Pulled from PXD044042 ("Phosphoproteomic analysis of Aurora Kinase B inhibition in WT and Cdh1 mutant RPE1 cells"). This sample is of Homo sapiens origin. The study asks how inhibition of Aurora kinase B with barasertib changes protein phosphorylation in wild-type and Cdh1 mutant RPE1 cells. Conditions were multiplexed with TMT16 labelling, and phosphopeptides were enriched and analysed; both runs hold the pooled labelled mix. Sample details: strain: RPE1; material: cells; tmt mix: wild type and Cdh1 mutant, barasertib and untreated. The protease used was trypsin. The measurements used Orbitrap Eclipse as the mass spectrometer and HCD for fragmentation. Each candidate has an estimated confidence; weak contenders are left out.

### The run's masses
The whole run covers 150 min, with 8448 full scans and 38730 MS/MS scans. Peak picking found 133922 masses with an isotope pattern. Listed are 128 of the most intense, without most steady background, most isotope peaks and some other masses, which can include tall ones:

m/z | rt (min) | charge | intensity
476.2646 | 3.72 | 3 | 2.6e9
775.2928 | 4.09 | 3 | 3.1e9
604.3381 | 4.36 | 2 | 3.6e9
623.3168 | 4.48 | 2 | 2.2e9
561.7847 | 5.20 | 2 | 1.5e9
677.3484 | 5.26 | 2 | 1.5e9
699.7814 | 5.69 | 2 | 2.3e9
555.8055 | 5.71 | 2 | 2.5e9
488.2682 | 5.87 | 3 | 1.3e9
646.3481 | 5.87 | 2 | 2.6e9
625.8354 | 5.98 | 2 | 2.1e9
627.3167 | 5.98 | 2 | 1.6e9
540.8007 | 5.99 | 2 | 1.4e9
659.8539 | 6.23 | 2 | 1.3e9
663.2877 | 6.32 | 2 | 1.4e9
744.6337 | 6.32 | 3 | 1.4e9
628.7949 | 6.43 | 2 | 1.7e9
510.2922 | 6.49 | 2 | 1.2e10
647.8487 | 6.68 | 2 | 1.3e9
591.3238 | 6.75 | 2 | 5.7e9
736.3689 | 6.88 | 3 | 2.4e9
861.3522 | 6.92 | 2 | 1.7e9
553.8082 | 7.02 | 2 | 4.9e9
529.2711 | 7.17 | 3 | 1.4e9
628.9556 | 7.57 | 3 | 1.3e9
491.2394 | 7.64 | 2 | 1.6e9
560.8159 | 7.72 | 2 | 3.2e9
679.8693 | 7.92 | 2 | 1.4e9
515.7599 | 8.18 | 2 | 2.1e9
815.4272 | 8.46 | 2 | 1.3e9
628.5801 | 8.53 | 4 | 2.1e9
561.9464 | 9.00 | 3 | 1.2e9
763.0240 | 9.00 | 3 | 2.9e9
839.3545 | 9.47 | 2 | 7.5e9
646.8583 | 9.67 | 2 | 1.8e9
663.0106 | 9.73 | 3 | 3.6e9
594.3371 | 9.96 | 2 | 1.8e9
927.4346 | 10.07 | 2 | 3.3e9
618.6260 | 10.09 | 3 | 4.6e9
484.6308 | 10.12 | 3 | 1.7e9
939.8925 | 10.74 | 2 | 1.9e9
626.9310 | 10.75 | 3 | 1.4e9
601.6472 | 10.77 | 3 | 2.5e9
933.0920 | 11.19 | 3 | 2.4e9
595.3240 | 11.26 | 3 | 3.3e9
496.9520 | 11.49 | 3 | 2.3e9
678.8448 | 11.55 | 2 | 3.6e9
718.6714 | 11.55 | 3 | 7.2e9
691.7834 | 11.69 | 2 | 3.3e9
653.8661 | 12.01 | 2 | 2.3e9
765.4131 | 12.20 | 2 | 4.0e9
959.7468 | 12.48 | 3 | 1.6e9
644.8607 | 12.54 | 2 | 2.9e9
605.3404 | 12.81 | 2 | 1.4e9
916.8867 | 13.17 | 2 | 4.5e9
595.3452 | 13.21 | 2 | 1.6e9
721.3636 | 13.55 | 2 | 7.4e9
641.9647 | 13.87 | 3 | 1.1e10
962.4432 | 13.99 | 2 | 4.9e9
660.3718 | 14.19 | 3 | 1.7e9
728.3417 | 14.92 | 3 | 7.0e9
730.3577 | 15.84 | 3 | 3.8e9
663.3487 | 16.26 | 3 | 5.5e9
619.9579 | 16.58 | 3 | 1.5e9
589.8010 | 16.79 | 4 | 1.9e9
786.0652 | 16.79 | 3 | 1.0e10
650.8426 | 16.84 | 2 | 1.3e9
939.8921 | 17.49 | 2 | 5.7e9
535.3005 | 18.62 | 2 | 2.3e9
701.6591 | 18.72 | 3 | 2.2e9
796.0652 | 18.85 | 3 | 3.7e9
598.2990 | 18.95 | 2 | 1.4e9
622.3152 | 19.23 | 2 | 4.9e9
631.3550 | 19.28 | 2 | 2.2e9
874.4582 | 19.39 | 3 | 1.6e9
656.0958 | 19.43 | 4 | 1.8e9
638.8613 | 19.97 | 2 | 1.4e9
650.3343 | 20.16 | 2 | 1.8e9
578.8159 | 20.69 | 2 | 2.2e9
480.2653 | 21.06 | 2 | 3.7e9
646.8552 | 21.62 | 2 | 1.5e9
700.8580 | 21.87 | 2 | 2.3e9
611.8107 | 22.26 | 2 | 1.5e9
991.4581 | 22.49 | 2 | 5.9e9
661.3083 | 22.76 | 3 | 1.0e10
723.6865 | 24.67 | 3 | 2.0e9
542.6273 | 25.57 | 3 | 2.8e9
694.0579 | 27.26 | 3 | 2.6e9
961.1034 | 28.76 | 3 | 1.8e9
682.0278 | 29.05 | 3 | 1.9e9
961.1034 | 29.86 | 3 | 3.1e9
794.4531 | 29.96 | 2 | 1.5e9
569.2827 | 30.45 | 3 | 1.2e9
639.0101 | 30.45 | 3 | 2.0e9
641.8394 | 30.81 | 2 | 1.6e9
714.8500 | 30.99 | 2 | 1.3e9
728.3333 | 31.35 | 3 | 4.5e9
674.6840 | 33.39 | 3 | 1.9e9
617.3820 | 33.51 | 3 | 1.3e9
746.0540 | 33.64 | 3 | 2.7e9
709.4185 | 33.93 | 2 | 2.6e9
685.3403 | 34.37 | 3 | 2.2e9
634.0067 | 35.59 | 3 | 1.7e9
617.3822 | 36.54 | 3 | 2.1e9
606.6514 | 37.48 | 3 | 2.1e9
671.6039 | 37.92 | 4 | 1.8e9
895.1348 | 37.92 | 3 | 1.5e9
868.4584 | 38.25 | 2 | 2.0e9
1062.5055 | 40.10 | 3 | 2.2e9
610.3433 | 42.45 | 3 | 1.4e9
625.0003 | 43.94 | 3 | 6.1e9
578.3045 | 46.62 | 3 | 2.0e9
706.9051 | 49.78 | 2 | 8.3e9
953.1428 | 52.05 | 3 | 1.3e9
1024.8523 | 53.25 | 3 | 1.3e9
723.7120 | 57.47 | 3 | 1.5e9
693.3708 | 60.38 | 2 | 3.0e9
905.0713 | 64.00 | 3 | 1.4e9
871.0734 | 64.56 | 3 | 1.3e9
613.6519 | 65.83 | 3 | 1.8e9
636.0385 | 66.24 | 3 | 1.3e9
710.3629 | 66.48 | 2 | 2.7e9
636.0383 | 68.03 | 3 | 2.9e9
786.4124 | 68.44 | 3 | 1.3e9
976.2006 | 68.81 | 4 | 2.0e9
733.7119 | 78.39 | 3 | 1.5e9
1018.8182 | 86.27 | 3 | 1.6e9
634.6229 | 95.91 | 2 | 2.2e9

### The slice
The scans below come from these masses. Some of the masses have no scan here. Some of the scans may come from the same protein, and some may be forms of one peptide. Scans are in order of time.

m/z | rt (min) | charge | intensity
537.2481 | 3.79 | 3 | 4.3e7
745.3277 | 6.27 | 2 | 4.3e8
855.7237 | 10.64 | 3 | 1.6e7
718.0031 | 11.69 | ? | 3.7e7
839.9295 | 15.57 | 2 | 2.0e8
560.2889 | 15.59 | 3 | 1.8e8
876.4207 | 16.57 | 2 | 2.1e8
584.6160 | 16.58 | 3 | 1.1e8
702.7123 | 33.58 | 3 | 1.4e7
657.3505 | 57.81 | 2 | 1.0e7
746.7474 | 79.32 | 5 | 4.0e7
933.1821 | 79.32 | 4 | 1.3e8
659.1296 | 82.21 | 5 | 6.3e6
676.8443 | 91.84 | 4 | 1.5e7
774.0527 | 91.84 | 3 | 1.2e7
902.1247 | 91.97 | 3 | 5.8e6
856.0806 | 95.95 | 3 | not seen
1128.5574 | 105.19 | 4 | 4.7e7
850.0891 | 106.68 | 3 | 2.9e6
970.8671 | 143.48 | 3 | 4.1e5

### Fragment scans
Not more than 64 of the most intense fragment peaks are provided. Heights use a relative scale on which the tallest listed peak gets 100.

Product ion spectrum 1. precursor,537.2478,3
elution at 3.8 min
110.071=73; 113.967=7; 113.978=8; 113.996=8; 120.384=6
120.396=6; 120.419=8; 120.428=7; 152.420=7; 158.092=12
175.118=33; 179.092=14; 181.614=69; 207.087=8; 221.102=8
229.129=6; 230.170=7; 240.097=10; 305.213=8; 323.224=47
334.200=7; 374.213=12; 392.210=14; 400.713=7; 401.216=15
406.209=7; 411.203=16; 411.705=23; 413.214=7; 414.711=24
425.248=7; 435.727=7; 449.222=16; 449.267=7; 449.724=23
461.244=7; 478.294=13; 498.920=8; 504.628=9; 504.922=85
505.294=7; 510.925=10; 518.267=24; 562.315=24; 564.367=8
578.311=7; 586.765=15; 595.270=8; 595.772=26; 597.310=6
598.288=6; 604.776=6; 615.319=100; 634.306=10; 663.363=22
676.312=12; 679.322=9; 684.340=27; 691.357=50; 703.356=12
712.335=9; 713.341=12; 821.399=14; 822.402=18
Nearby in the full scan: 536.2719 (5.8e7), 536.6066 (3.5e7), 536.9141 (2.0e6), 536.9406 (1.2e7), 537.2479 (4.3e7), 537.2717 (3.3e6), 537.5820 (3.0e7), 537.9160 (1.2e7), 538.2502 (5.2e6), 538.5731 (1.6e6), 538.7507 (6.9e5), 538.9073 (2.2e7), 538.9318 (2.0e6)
Ion assignments: none made
Best match: unassigned

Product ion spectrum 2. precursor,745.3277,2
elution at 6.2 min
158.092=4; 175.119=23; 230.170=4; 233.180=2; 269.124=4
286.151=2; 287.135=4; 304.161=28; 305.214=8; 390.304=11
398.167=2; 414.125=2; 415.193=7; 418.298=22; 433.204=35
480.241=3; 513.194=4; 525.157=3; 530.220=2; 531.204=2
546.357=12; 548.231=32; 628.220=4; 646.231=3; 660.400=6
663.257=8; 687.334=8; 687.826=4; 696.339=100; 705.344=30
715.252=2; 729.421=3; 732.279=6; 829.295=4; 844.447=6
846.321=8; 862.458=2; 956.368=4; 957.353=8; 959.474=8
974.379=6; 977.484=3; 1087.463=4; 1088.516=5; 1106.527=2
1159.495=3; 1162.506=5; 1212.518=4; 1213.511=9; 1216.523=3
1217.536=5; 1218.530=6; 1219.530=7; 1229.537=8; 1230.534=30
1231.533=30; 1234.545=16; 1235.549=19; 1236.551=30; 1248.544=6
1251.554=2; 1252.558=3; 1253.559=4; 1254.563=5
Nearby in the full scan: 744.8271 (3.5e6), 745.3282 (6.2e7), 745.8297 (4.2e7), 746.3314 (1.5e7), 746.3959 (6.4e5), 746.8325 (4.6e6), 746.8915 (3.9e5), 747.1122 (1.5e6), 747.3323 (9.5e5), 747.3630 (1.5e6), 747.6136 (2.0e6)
Ion assignments: parent-H3PO4++ = 696.339; y_3 = 433.204; y_4 = 548.231; y_2 = 304.161; y_1 = 175.119; b_1 = 418.298; b_2 = 546.357; a_1 = 390.304; b_6-H3PO4 = 959.474; intact tag = 305.214; y_5 = 663.257; y_7-H3PO4 = 846.321; y_3-H2O = 415.193; b_5-H3PO4 = 844.447; y_8-H3PO4 = 974.379; b_3 = 660.400; y_6-H3PO4 = 732.279; b_7-H3PO4 = 1088.516; y_1-NH3 = 158.092; y_2-NH3 = 287.135; b_4-H3PO4 = 729.421; y_5-NH3 = 646.231; y_4-NH3 = 531.204; y_4-H2O = 530.220; y_2-H2O = 286.151
Best match: (+304.21)-IQNS(+79.97)DDEER [near certain]
From: RNA polymerase-associated protein LEO1 (LEO1, Q8WVC0)

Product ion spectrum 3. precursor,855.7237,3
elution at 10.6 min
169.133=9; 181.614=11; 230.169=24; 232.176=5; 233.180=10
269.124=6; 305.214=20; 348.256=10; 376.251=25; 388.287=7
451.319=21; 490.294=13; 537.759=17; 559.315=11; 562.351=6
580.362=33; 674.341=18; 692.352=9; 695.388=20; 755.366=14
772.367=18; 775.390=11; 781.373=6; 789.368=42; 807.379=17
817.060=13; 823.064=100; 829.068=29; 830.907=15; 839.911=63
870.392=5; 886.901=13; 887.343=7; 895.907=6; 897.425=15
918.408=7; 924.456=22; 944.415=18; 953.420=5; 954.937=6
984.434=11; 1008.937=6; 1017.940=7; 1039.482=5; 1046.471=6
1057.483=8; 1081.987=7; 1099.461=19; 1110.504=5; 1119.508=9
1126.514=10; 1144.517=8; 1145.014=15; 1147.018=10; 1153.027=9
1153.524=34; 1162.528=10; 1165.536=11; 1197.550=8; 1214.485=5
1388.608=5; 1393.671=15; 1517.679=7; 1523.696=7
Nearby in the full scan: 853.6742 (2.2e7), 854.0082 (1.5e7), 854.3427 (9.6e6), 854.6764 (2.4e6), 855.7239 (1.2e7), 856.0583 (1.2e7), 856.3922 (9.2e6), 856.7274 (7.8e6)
Ion assignments: parent-H3PO4+++ = 823.064; y_12++ = 839.911; b_5-H3PO4 = 789.368; y_2 = 580.362; b_1 = 376.251; y_5 = 924.456; y_1 = 451.319; intact tag = 305.214; y_3 = 695.388; b_15-H3PO4++ = 944.415; b_4-H3PO4 = 674.341; b_12-H3PO4++ = 772.367; b_7-H3PO4++ = 537.759; y_13++ = 897.425; y_10 = 1393.671; y_12-H2O++ = 830.907; b_14-H3PO4++ = 886.901; b_2 = 490.294; y_11++ = 775.390; b_3-H3PO4 = 559.315; a_1 = 348.256; y_7 = 1126.514; y_8 = 1197.550; b_6-H3PO4 = 918.408; b_5 = 887.343; y_14++ = 954.937; y_16-H3PO4++ = 1046.471; b_16-H3PO4++ = 1008.937; y_2-H2O = 562.351; y_6 = 1039.482
Best match: (+304.21)-ANS(+79.97)DDERPVASDNDDEK(+304.21) [near certain]
From: RNA polymerase-associated protein LEO1 (LEO1, Q8WVC0)

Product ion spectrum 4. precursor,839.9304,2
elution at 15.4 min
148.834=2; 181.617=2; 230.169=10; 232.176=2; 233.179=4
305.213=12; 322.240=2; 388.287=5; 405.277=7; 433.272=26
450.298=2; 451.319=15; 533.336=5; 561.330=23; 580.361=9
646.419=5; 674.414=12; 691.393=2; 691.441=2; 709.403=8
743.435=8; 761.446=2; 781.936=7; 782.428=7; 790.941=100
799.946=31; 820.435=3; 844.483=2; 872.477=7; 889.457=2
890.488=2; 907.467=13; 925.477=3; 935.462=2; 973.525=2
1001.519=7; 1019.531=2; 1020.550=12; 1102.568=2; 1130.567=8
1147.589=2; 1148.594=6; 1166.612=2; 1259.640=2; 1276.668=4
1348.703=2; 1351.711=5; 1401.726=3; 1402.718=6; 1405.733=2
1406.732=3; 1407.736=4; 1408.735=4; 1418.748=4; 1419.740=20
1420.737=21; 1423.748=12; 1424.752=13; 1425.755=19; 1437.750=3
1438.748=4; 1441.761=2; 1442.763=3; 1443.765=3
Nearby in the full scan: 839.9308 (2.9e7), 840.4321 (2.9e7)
Ion assignments: parent-H3PO4++ = 790.941; b_1 = 433.272; b_2 = 561.330; y_1 = 451.319; y_5-H3PO4 = 907.467; b_3 = 674.414; y_6-H3PO4 = 1020.550; intact tag = 305.213; y_2 = 580.361; y_3 = 709.403; b_4-H3PO4 = 743.435; b_7-H3PO4 = 1130.567; b_5-H3PO4 = 872.477; a_1 = 405.277; b_6-H3PO4 = 1001.519; a_3 = 646.419; a_2 = 533.336; y_4-H2O = 820.435; y_3-H2O = 691.393
Best match: (+304.21)-QQLS(+79.97)EEEK(+304.21) [near certain]
From: RNA polymerase-associated protein LEO1 (LEO1, Q8WVC0)

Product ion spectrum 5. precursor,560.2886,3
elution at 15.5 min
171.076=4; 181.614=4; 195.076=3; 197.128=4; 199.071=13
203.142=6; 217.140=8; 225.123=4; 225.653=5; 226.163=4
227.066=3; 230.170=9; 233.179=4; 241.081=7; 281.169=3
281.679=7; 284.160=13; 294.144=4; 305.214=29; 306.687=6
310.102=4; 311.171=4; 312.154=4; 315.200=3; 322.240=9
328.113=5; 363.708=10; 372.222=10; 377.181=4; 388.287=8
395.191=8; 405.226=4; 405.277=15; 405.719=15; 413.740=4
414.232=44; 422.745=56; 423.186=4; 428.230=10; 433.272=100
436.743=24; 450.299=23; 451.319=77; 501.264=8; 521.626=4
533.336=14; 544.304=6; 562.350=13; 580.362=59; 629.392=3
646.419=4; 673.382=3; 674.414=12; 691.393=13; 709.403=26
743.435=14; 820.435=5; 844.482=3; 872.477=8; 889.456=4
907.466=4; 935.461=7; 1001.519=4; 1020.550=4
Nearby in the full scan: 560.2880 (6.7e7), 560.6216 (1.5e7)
The same neutral mass as scan 4, in a different charge state and at about the same time. The peaks in common include that scan's b_1, b_3, y_1, y_2 and y_3.
Ion assignments: b_1 = 433.272; y_1 = 451.319; y_2 = 580.362; intact tag = 305.214; y_3 = 709.403; a_1 = 405.277; a_2 = 533.336; b_4-H3PO4 = 743.435; y_2-H2O = 562.350; y_3-H2O = 691.393; b_3 = 674.414; b_5-H3PO4 = 872.477; y_2-H2O++ = 281.679; b_2-NH3 = 544.304; y_4-H2O = 820.435; a_3 = 646.419; b_6-H3PO4 = 1001.519; y_5-H3PO4 = 907.466; y_1++ = 226.163; y_6-H3PO4 = 1020.550
Best match: (+304.21)-QQLS(+79.97)EEEK(+304.21) [near certain]
From: RNA polymerase-associated protein LEO1 (LEO1, Q8WVC0)

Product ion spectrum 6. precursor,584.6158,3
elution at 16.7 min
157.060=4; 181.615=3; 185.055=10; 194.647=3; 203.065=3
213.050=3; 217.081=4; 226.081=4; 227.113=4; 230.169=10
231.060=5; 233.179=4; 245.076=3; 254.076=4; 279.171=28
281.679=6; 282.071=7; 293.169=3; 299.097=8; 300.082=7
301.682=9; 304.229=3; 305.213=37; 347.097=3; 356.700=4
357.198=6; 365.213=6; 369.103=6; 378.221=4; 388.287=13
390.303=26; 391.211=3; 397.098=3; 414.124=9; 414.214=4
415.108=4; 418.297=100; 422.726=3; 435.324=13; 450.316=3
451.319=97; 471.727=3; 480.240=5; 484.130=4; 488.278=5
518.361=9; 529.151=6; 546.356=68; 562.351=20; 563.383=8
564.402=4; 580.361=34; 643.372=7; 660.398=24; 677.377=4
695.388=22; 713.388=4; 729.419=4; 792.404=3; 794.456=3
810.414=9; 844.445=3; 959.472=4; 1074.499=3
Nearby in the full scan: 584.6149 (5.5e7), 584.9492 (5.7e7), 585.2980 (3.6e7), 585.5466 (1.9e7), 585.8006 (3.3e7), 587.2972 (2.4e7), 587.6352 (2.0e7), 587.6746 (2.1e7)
Ion assignments: b_1 = 418.297; y_1 = 451.319; b_2 = 546.356; intact tag = 305.213; y_2 = 580.361; a_1 = 390.303; b_3 = 660.398; y_3 = 695.388; y_2-H2O = 562.351; a_2 = 518.361; y_4 = 810.414; b_3-NH3 = 643.372; y_2-H2O++ = 281.679; internal DD = 231.060; internal DE-CO = 217.081; y_3-H2O = 677.377; b_4-H3PO4 = 729.419; b_6-H3PO4 = 959.472; b_7-H3PO4 = 1074.499; y_4-H2O = 792.404; internal DE = 245.076; internal DD-CO = 203.065; b_5-H3PO4 = 844.445
Best match: (+304.21)-LQNS(+79.97)DDDEK(+304.21) [near certain]
From: RNA polymerase-associated protein LEO1 (LEO1, Q8WVC0)

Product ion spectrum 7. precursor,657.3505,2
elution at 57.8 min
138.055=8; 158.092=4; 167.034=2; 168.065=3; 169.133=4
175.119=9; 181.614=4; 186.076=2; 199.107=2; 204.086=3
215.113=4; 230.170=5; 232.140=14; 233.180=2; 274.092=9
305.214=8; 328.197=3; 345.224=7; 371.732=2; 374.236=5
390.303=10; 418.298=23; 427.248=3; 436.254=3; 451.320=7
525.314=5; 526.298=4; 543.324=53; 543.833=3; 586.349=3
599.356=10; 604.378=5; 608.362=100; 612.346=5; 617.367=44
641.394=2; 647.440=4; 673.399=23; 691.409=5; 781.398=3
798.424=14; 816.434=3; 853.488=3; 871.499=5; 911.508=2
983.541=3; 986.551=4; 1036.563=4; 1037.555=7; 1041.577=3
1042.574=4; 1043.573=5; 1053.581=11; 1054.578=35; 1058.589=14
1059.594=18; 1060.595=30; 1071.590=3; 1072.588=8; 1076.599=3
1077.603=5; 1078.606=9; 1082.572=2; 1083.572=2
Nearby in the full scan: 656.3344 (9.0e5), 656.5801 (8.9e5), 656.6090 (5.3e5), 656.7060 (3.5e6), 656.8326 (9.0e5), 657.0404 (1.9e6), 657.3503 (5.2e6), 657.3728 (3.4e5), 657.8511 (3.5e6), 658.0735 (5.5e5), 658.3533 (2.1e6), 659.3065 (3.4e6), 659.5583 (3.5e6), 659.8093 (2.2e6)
Ion assignments: parent-H3PO4++ = 608.362; y_5 = 543.324; b_3-H3PO4 = 673.399; b_1 = 418.298; y_7-H3PO4 = 798.424; y_2 = 232.140; a_1 = 390.303; y_1 = 175.119; intact tag = 305.214; y_3 = 345.224; y_5-H2O = 525.314; b_2 = 604.378; y_6-H3PO4 = 612.346; b_5-H3PO4 = 871.499; y_2-NH3 = 215.113; y_5-NH3 = 526.298; y_1-NH3 = 158.092; y_3-NH3 = 328.197; internal PT = 199.107
Best match: (+304.21)-IWS(+79.97)PTIGR [near certain]
From: Transmembrane protein 131 (TMEM131, Q92545)

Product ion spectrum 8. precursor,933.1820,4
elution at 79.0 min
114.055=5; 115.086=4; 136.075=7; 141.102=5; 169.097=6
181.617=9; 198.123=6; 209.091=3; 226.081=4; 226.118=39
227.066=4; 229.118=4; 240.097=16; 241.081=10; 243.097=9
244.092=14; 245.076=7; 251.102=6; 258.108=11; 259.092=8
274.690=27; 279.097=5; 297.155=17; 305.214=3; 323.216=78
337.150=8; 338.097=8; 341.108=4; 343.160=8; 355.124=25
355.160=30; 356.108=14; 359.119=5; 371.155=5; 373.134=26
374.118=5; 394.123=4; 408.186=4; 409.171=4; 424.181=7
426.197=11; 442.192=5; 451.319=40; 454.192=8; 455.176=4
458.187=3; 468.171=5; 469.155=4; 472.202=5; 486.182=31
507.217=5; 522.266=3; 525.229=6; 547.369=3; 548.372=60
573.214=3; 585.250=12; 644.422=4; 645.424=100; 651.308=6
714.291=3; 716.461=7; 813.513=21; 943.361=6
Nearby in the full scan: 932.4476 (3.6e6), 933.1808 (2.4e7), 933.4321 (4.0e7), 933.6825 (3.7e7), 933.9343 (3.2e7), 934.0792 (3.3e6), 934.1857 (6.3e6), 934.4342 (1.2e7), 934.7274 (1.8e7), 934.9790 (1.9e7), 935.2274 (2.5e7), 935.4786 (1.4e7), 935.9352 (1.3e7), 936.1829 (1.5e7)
Ion assignments: y_3 = 645.424; y_3++ = 323.216; y_2 = 548.372; y_1 = 451.319; internal PQ = 226.118; b_4 = 486.182; internal EPQ = 355.160; y_2++ = 274.690; internal EQD = 373.134; internal EQD-H2O = 355.124; y_5 = 813.513; internal PQA = 297.155; internal EQ-H2O = 240.097; internal QD = 244.092; internal DEE-H2O = 356.108; b_5 = 585.250; internal EPQA = 426.197; internal EQ = 258.108; internal EE-H2O = 241.081; b_2 = 243.097; a_3 = 343.160; internal EE = 259.092; internal EPQ-H2O = 337.150; y_4 = 716.461; internal DE = 245.076; imm(Y) = 136.075; internal AP = 169.097; internal DY-CO = 251.102; internal PQ-CO = 198.123; internal PQAPQE = 651.308; b_8 = 943.361; b_1 = 114.055; b_3 = 371.155; internal DY = 279.097; b_4-H2O = 468.171; internal EQDV = 472.202; internal END = 359.119; internal DEE = 374.118; internal AP-CO = 141.102; internal PQES = 442.192; internal DE-H2O = 227.066; internal END-H2O = 341.108; internal VE = 229.118; b_4-NH3 = 469.155; internal DYD = 394.123; a_4 = 458.187; internal PQAPQ = 522.266; intact tag = 305.214; b_6 = 714.291
Best match: (+42.01)-AEQDVENDLLDYDEEEEPQAPQESTPAPPK(+304.21) [very likely]
From: ATP-dependent RNA helicase DDX39A (DDX39A, O00148)

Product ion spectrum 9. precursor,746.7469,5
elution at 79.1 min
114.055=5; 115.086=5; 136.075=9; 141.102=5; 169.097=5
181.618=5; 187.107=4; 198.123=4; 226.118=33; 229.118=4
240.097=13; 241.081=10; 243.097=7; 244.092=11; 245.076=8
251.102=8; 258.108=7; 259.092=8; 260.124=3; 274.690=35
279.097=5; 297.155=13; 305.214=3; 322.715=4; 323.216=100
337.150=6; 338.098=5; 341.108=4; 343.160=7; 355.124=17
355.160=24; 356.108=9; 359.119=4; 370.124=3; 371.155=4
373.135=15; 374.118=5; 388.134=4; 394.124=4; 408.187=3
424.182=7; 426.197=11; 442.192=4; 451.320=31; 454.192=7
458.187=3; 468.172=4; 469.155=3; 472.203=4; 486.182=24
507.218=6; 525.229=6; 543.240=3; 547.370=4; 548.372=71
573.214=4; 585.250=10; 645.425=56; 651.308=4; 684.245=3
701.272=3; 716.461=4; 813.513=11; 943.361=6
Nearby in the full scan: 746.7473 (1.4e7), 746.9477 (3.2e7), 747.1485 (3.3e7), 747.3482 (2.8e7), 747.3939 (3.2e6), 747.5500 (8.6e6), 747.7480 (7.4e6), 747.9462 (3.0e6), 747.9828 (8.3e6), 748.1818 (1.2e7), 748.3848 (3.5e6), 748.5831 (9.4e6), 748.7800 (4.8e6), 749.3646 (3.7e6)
Same neutral mass as scan 8, at another charge and at about the same time. Recurring here: that scan's b_8, y_1, y_2, y_2++, y_3, y_3++, y_4 and y_5.
Ion assignments: y_3++ = 323.216; y_2 = 548.372; y_3 = 645.425; y_2++ = 274.690; internal PQ = 226.118; y_1 = 451.320; b_4 = 486.182; internal EPQ = 355.160; internal EQD-H2O = 355.124; internal EQD = 373.135; internal PQA = 297.155; internal EQ-H2O = 240.097; y_5 = 813.513; internal QD = 244.092; internal EPQA = 426.197; b_5 = 585.250; internal EE-H2O = 241.081; imm(Y) = 136.075; internal DEE-H2O = 356.108; internal EE = 259.092; internal DY-CO = 251.102; internal DE = 245.076; internal EQ = 258.108; b_2 = 243.097; a_3 = 343.160; internal EPQ-H2O = 337.150; b_8 = 943.361; internal DY = 279.097; internal DEE = 374.118; internal AP = 169.097; internal AP-CO = 141.102; b_1 = 114.055; internal VE = 229.118; internal PQ-CO = 198.123; y_4 = 716.461; internal PQAPQE = 651.308; internal EQDV = 472.203; b_3 = 371.155; internal END-H2O = 341.108; internal DYD = 394.124; internal PQES = 442.192; b_4-H2O = 468.172; internal END = 359.119; internal EEE = 388.134; internal EEE-H2O = 370.124; internal PQEST = 543.240; b_4-NH3 = 469.155; a_4 = 458.187; intact tag = 305.214
Best match: (+42.01)-AEQDVENDLLDYDEEEEPQAPQESTPAPPK(+304.21) [very likely]
From: ATP-dependent RNA helicase DDX39A (DDX39A, O00148)

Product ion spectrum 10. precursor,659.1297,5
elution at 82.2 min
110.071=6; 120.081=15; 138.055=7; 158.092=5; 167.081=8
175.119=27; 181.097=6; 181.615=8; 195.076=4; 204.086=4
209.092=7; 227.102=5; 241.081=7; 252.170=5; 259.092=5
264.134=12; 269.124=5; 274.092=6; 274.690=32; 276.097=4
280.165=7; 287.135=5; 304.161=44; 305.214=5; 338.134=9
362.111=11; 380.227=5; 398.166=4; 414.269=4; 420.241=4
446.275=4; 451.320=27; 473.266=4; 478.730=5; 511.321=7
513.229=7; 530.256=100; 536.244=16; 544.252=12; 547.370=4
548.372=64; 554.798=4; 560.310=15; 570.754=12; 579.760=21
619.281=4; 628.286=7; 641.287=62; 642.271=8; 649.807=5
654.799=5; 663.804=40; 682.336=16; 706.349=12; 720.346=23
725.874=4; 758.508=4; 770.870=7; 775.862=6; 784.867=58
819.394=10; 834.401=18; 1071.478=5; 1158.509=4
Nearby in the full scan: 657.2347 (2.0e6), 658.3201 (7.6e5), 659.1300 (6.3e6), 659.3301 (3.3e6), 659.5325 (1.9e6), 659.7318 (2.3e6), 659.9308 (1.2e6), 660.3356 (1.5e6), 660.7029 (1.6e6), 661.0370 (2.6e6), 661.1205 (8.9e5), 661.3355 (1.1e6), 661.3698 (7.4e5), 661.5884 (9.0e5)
Ion assignments: y_2 = 548.372; b_11++ = 784.867; b_9++ = 663.804; y_2++ = 274.690; y_1 = 451.320; b_10++ = 720.346; b_7++ = 579.760; b_12++ = 834.401; b_6++ = 536.244; b_3 = 682.336; y_7++ = 560.310; imm(F) = 120.081; b_7-H2O++ = 570.754; internal PPS(+79.97) = 362.111; b_4 = 819.394; y_7-H3PO4++ = 511.321; b_8++ = 628.286; b_11-H2O++ = 775.862; imm(H) = 110.071; b_9-H2O++ = 654.799; b_6 = 1071.478; b_5++ = 478.730; intact tag = 305.214; y_4 = 758.508; b_8-H2O++ = 619.281; y_5-H3PO4++ = 414.269; b_1 = 420.241; b_7 = 1158.509
Best match: (+304.21)-DFDHHDSPALEVFTEQPPS(+79.97)PLPK(+304.21) [near certain]
From: Transmembrane protein 131 (TMEM131, Q92545)

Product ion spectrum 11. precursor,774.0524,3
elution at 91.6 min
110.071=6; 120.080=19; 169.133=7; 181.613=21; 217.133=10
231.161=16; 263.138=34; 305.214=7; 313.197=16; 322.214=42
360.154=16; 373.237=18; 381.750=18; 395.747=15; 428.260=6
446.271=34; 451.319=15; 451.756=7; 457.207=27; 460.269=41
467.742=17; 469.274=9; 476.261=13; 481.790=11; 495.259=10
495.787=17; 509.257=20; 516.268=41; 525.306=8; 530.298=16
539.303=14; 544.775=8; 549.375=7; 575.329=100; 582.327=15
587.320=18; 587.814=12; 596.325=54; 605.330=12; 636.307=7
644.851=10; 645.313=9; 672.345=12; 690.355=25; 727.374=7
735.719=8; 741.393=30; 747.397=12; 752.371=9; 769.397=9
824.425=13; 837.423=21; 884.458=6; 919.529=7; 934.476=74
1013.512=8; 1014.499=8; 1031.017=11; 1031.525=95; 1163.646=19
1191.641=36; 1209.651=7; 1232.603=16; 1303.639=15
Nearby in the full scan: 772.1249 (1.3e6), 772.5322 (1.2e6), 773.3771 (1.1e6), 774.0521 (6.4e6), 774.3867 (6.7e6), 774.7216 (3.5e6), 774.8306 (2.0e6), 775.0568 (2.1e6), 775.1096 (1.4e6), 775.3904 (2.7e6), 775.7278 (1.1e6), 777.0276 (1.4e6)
Ion assignments: y_5 = 575.329; y_9 = 1031.525; y_8 = 934.476; b_8-H3PO4++ = 596.325; b_3-H3PO4++ = 322.214; b_5-H3PO4++ = 460.269; y_9++ = 516.268; b_8-H3PO4 = 1191.641; y_2 = 263.138; b_3 = 741.393; internal PPFD = 457.207; y_6 = 690.355; y_7 = 837.423; b_5++ = 509.257; imm(F) = 120.080; y_8++ = 467.742; b_6-H3PO4++ = 495.787; internal VGR = 313.197; internal PFD = 360.154; b_1++ = 231.161; y_11 = 1232.603; y_12 = 1303.639; b_4-H3PO4++ = 395.747; b_7-H3PO4++ = 539.303; b_12-H3PO4++ = 824.425; y_4 = 476.261; y_6-H2O = 672.345; b_9-H3PO4++ = 644.851; b_8++ = 645.313; b_6++ = 544.775; y_9-H2O = 1013.512; y_9-NH3 = 1014.499; intact tag = 305.214; b_8-H2O++ = 636.307; b_5-H3PO4 = 919.529
Best match: (+304.21)-RLS(+79.97)FEASNPPFDVGRPF [near certain]
From: Transmembrane protein 131 (TMEM131, Q92545)

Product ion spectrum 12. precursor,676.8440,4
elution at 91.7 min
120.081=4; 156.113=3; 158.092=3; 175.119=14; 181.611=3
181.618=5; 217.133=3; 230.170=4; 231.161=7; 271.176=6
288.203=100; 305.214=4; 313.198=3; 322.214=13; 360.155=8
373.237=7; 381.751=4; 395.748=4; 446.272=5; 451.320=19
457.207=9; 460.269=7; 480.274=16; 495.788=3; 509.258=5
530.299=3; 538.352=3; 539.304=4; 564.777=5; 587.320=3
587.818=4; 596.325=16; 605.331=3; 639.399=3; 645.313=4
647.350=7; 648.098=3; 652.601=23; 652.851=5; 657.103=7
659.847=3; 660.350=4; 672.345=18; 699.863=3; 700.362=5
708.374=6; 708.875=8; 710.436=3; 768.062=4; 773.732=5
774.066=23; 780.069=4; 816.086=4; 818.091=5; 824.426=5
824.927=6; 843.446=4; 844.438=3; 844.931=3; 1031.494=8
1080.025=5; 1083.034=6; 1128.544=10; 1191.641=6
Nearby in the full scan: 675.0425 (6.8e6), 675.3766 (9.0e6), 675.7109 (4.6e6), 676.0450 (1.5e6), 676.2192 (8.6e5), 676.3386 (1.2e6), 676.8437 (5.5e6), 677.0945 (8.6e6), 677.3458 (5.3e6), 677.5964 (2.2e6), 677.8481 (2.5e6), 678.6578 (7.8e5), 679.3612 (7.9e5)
Against scan 11, the neutral mass is about 384.21 Da heavier. The two peak together, so the shorter may have broken off the longer in the ion source. Shared peaks include scan 11's b_1++, b_5++ and b_8++. Moved by the same mass, divided by the ion's charge: that scan's y_2 to 647.350 (y_5 here), y_8++ to 659.847 (y_11++ here), y_9++ to 708.374 (y_12++ here).
Ion assignments: y_2 = 288.203; parent-H2O++++ = 672.345; b_8-H3PO4++ = 596.325; y_8++ = 480.274; y_1 = 175.119; b_3-H3PO4++ = 322.214; internal PPFD = 457.207; internal PFD = 360.155; y_12++ 13C = 708.875; b_1++ = 231.161; y_5 = 647.350; b_5-H3PO4++ = 460.269; b_8-H3PO4 = 1191.641; b_12-H3PO4++ 13C = 824.927; y_12++ = 708.374; y_2-NH3 = 271.176; y_12-NH3++ 13C = 700.362; b_12-H3PO4++ = 824.426; b_5++ = 509.258; b_4-H3PO4++ = 395.748; b_8++ = 645.313; y_7-NH3 = 843.446; y_11++ 13C = 660.350; intact tag = 305.214; imm(F) = 120.081; b_7-H3PO4++ = 539.304; y_12-NH3++ = 699.863; y_11++ = 659.847; b_6-H3PO4++ = 495.788; y_15++ = 844.438; y_1-NH3 = 158.092; internal VGR = 313.198
Best match: (+304.21)-RLS(+79.97)FEASNPPFDVGRPFDLR [near certain]
From: Transmembrane protein 131 (TMEM131, Q92545)

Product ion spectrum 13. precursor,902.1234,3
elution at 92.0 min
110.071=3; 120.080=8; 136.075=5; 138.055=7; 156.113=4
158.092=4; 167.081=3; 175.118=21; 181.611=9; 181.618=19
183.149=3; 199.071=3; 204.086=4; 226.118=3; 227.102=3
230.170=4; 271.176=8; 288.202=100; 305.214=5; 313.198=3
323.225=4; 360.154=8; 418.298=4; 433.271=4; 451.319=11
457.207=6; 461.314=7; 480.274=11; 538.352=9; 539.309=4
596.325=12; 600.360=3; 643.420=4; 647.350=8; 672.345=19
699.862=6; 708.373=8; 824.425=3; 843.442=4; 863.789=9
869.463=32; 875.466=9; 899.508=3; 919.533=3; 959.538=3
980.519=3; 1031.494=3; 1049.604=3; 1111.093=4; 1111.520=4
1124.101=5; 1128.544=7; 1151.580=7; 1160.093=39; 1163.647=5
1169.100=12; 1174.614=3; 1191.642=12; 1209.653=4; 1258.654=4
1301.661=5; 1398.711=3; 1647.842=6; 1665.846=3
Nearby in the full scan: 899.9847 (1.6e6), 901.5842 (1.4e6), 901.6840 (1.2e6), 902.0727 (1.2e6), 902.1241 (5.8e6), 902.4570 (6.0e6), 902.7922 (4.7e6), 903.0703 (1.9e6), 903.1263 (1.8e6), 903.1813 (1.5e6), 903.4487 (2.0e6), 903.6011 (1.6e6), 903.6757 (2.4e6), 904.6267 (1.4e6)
Same neutral mass as scan 12, in a different charge state and at about the same time. The peaks in common include that scan's y_1, y_2, y_5, y_8++ and y_12++.
Ion assignments: y_2 = 288.202; b_18-H3PO4++ = 1160.093; parent-H3PO4+++ = 869.463; y_1 = 175.118; internal PFDVGR = 672.345; b_8-H3PO4 = 1191.642; b_8-H3PO4++ = 596.325; y_8++ = 480.274; y_5 = 647.350; y_12++ = 708.373; internal PFD = 360.154; imm(F) = 120.080; y_2-NH3 = 271.176; b_1 = 461.314; internal PPFD = 457.207; y_12-NH3++ = 699.862; b_12-H3PO4 = 1647.842; intact tag = 305.214; y_11-NH3 = 1301.661; b_3-H3PO4 = 643.420; y_7-NH3 = 843.442; y_1-NH3 = 158.092; y_8 = 959.538; b_15-H3PO4++ = 980.519; internal VGR = 313.198; b_12-H3PO4++ = 824.425; y_12-NH3 = 1398.711; b_5-H3PO4 = 919.533
Best match: (+304.21)-RLS(+79.97)FEASNPPFDVGRPFDLR [very likely]; else (+304.21)-RLSFEAS(+79.97)NPPFDVGRPFDLR [long shot]
These differ only in where the modification sits.
From: Transmembrane protein 131 (TMEM131, Q92545)

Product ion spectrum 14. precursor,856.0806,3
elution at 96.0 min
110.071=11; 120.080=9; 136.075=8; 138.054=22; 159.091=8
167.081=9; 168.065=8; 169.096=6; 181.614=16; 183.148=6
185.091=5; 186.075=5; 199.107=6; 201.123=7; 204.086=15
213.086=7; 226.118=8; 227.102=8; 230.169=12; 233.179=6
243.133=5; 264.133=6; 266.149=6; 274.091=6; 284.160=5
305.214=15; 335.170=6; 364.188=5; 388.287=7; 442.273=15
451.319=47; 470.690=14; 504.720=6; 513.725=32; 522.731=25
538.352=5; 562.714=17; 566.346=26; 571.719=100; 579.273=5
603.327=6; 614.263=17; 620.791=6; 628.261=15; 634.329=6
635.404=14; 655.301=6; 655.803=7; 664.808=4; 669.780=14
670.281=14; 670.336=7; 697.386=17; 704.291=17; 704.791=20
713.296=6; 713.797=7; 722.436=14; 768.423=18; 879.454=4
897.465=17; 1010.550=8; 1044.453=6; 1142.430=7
Ion assignments: b_7++ = 571.719; y_1 = 451.319; y_2 = 566.346; b_7-H3PO4++ = 522.731; y_4 = 768.423; y_5 = 897.465; y_3 = 697.386; b_7-H2O++ = 562.714; b_1 = 442.273; b_8++ = 628.261; intact tag = 305.214; b_9-H2O++ 13C = 670.281; b_5++ = 470.690; b_9-H2O++ = 669.780; imm(H) = 110.071; y_6 = 1010.550; b_10-H2O++ 13C = 713.797; internal SL = 201.123; b_7 = 1142.430; b_10-H2O++ = 713.296; b_7-H3PO4 = 1044.453; internal IE = 243.133; b_8-H3PO4++ = 579.273; b_4-H3PO4++ = 364.188; y_5-H2O = 879.454
Best match: (+304.21)-HSS(+79.97)EDSDITSLIEAMDK(+304.21) [toss-up]; else (+304.21)-HS(+79.97)SEDSDITSLIEAMDK(+304.21) [toss-up]
These differ only in where the modification sits.
From: Transmembrane protein 131 (TMEM131, Q92545)

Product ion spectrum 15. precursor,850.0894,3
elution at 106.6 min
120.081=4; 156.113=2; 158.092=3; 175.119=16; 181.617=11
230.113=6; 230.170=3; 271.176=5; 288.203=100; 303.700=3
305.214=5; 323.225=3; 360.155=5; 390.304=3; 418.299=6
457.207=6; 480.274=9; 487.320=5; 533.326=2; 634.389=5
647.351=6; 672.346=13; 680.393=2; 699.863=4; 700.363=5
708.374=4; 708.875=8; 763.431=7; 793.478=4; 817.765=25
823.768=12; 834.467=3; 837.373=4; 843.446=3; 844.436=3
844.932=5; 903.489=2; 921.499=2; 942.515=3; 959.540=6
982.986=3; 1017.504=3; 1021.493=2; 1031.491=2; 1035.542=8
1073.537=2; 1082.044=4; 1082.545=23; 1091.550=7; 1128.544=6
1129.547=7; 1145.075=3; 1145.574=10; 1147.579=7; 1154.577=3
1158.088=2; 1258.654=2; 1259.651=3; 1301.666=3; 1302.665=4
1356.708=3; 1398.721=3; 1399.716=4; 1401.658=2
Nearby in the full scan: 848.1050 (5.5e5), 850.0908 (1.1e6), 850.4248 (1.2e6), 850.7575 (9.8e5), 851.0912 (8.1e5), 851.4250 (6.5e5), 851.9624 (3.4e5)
Compared with scan 12, the neutral mass is about 156.10 Da lighter. Shared peaks include scan 12's y_1, y_2, y_5, y_8++, y_12++ and y_15++.
Ion assignments: y_2 = 288.203; y_1 = 175.119; internal PFDVGR = 672.346; y_8++ = 480.274; b_7-H3PO4 = 1035.542; b_4-H3PO4 = 763.431; y_5 = 647.351; y_8 = 959.540; internal PPFD = 457.207; b_1 = 418.299; b_2-H3PO4 = 487.320; y_2-NH3 = 271.176; intact tag = 305.214; y_12-NH3++ 13C = 700.363; y_15++ 13C = 844.932; b_3-H3PO4 = 634.389; internal PFD = 360.155; b_17-H3PO4++ = 1082.044; y_12-NH3++ = 699.863; y_11-NH3 13C = 1302.665; y_12++ = 708.374; y_12-NH3 13C = 1399.716; imm(F) = 120.081; y_12-NH3 = 1398.721; y_11-NH3 = 1301.666; a_1 = 390.304; b_5-H3PO4 = 834.467; y_7-NH3 = 843.446; y_8-NH3 = 942.515; y_1-NH3 = 158.092; y_15++ = 844.436; b_6-H3PO4 = 921.499
Best match: (+304.21)-LS(+79.97)FEASNPPFDVGRPFDLR [near certain]
From: Transmembrane protein 131 (TMEM131, Q92545)

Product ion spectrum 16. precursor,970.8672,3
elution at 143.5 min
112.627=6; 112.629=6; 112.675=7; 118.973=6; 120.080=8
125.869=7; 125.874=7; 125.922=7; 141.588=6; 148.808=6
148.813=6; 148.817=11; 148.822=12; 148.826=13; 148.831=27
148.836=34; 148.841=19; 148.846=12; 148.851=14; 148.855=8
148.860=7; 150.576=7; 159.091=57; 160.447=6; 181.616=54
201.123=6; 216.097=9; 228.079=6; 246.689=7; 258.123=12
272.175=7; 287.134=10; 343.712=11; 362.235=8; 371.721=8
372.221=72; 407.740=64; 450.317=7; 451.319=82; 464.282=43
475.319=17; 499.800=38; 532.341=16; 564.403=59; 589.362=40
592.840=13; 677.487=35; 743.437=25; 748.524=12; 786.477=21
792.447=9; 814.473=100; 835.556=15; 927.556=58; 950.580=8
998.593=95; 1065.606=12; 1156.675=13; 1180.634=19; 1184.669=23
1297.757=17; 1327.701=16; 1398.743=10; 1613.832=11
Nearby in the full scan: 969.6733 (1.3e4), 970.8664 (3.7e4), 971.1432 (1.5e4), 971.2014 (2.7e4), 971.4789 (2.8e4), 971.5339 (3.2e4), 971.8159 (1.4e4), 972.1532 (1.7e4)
Ion assignments: b_7 = 814.473; b_9 = 998.593; y_1 = 451.319; y_2 = 564.403; b_8 = 927.556; imm(W) = 159.091; b_4 = 589.362; y_3 = 677.487; b_6 = 743.437; b_10 = 1184.669; a_7 = 786.477; y_8 = 1180.634; b_11 = 1297.757; b_2 = 475.319; b_3 = 532.341; y_9 = 1327.701; y_5 = 835.556; a_10 = 1156.675; y_4 = 748.524; internal AW = 258.123; y_7 = 1065.606; y_12 = 1613.832; internal SQA = 287.134; y_10 = 1398.743; internal SQ = 216.097; b_1 = 362.235; y_6 = 950.580; imm(F) = 120.080; internal IS = 201.123
Best match: (+304.21)-GLGGPGAIAWISQAFDDDSALLK(+304.21) [near certain]
From: Deoxyhypusine hydroxylase (DOHH, Q9BU89)

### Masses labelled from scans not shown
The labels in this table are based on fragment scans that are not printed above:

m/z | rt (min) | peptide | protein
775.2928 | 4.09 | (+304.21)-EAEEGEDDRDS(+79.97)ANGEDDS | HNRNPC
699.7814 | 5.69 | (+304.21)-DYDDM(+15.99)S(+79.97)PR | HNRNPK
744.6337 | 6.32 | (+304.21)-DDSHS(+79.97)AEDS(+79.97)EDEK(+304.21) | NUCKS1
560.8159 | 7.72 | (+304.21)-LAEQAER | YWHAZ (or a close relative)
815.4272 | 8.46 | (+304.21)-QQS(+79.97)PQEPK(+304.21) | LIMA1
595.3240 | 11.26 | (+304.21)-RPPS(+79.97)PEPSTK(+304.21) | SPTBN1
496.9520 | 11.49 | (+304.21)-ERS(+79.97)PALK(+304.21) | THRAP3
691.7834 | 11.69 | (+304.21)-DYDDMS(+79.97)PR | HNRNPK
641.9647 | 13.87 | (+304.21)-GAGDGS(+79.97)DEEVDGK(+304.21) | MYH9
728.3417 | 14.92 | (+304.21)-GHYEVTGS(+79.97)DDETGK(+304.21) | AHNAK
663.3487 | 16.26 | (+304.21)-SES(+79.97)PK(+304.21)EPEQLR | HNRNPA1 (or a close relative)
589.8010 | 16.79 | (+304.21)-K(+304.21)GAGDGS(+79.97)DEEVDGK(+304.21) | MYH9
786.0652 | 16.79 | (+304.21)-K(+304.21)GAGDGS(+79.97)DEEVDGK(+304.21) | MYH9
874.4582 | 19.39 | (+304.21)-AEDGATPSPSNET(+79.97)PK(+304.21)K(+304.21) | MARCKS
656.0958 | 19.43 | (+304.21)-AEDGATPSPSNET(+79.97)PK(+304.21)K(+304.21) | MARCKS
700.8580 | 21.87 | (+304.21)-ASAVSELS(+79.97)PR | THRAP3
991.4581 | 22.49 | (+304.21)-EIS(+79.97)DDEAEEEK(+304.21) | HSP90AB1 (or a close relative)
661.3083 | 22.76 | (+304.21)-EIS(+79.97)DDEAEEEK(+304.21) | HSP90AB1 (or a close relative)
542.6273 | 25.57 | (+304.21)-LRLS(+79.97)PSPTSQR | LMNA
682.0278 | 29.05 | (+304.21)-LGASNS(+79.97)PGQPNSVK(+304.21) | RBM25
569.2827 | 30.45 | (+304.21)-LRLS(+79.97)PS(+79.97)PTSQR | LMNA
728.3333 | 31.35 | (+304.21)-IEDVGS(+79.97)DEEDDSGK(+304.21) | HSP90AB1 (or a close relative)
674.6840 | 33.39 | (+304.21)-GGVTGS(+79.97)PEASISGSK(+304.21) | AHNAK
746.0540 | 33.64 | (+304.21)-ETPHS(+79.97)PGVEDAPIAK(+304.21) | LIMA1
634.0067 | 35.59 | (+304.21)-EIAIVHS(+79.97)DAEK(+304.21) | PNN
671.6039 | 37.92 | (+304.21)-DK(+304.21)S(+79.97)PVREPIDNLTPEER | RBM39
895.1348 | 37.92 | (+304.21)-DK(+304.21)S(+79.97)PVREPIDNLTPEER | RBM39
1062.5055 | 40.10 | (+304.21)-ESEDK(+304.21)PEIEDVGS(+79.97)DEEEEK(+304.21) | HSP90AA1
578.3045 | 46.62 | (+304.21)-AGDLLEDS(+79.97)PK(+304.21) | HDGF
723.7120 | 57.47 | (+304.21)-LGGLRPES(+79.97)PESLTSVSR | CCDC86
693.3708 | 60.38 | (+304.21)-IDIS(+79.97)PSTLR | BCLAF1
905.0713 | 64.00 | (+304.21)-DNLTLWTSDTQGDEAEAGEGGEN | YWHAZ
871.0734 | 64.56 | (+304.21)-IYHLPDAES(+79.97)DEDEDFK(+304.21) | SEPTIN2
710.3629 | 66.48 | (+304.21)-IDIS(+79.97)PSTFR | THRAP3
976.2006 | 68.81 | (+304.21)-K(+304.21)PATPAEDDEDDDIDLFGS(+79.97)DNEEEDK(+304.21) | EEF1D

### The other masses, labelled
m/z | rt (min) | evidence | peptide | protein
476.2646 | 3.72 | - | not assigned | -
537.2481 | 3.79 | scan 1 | not assigned | -
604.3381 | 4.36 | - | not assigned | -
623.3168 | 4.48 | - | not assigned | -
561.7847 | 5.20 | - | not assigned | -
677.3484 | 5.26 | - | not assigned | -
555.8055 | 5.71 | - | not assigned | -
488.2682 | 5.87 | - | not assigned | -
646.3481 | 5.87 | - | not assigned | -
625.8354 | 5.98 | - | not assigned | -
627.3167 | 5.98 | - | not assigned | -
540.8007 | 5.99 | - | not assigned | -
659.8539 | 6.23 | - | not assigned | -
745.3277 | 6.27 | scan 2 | (+304.21)-IQNS(+79.97)DDEER | LEO1
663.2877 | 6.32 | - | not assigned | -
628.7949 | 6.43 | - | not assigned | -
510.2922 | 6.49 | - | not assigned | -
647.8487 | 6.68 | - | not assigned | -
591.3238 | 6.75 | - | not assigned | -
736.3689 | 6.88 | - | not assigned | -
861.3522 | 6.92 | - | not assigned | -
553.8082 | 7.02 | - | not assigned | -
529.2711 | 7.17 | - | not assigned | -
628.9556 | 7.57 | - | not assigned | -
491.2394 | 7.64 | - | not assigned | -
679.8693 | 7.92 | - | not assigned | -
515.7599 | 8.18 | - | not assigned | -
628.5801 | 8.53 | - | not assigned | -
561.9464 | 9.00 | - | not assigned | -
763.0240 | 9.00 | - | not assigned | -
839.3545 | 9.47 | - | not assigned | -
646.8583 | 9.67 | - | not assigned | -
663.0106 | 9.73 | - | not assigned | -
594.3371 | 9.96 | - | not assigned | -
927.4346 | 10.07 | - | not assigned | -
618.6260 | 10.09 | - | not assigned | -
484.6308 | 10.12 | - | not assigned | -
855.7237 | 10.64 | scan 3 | (+304.21)-ANS(+79.97)DDERPVASDNDDEK(+304.21) | LEO1
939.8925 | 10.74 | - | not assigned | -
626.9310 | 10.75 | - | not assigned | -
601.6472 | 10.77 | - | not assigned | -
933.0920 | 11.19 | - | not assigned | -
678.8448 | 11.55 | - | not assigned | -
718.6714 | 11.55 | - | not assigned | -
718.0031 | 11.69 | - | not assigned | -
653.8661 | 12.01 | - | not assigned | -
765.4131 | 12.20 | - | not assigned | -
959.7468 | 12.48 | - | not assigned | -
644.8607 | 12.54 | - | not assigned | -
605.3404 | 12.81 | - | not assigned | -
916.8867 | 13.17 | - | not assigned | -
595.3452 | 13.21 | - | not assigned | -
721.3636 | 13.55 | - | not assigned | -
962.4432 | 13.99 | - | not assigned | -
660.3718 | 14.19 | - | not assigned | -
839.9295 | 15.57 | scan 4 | (+304.21)-QQLS(+79.97)EEEK(+304.21) | LEO1
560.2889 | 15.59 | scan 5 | (+304.21)-QQLS(+79.97)EEEK(+304.21) | LEO1
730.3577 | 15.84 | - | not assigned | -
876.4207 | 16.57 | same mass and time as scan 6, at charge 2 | (+304.21)-LQNS(+79.97)DDDEK(+304.21) | LEO1
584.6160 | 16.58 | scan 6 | (+304.21)-LQNS(+79.97)DDDEK(+304.21) | LEO1
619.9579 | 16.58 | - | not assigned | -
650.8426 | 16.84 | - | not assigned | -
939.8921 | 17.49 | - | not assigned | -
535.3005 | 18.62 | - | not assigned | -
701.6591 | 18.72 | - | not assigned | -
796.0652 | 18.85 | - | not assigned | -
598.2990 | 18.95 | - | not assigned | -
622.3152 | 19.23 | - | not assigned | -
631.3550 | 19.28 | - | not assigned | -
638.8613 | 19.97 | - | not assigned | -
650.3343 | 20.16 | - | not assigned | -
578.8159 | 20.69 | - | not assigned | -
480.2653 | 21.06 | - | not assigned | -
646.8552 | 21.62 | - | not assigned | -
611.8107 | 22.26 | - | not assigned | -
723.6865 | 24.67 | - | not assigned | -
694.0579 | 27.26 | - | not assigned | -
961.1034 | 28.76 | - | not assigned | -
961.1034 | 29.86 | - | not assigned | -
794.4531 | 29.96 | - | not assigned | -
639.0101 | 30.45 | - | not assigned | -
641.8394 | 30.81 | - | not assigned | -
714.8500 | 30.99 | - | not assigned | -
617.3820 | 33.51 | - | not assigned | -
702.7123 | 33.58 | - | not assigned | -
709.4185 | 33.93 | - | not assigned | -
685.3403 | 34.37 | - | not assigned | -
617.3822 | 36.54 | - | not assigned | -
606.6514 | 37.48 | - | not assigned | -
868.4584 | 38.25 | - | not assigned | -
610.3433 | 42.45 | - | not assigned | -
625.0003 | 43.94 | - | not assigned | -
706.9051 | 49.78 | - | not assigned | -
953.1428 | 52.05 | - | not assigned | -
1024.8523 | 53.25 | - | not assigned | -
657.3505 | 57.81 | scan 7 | (+304.21)-IWS(+79.97)PTIGR | TMEM131
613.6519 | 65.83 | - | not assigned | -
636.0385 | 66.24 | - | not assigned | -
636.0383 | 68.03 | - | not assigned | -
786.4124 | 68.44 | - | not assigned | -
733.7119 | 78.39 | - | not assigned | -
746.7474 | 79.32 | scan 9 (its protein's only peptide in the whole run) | (+42.01)-AEQDVENDLLDYDEEEEPQAPQESTPAPPK(+304.21) | DDX39A (rests on one peptide)
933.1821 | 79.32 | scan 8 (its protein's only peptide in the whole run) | (+42.01)-AEQDVENDLLDYDEEEEPQAPQESTPAPPK(+304.21) | DDX39A (rests on one peptide)
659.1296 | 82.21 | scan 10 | (+304.21)-DFDHHDSPALEVFTEQPPS(+79.97)PLPK(+304.21) | TMEM131
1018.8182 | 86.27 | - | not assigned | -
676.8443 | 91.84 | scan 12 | (+304.21)-RLS(+79.97)FEASNPPFDVGRPFDLR | TMEM131
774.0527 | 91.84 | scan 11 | (+304.21)-RLS(+79.97)FEASNPPFDVGRPF | TMEM131
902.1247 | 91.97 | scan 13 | (+304.21)-RLS(+79.97)FEASNPPFDVGRPFDLR (site uncertain) | TMEM131
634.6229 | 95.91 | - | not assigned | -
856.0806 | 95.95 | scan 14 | (+304.21)-HSS(+79.97)EDSDITSLIEAMDK(+304.21) (site uncertain) | TMEM131
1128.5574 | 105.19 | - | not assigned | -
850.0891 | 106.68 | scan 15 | (+304.21)-LS(+79.97)FEASNPPFDVGRPFDLR | TMEM131
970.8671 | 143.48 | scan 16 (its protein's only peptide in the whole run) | (+304.21)-GLGGPGAIAWISQAFDDDSALLK(+304.21) | DOHH (rests on one peptide)

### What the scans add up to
- Scans 2, 3, 4, 5 and 6: 4 peptides of RNA polymerase-associated protein LEO1 (LEO1, Q8WVC0). These scans cover residues 159-167, 176-184 and 202-226 of its 666 residues.
- Scans 7, 10, 11, 12, 13, 14 and 15: 6 peptides of Transmembrane protein 131 (TMEM131, Q92545). These scans cover residues 1153-1172, 1340-1379 and 1861-1868 of its 1883 residues.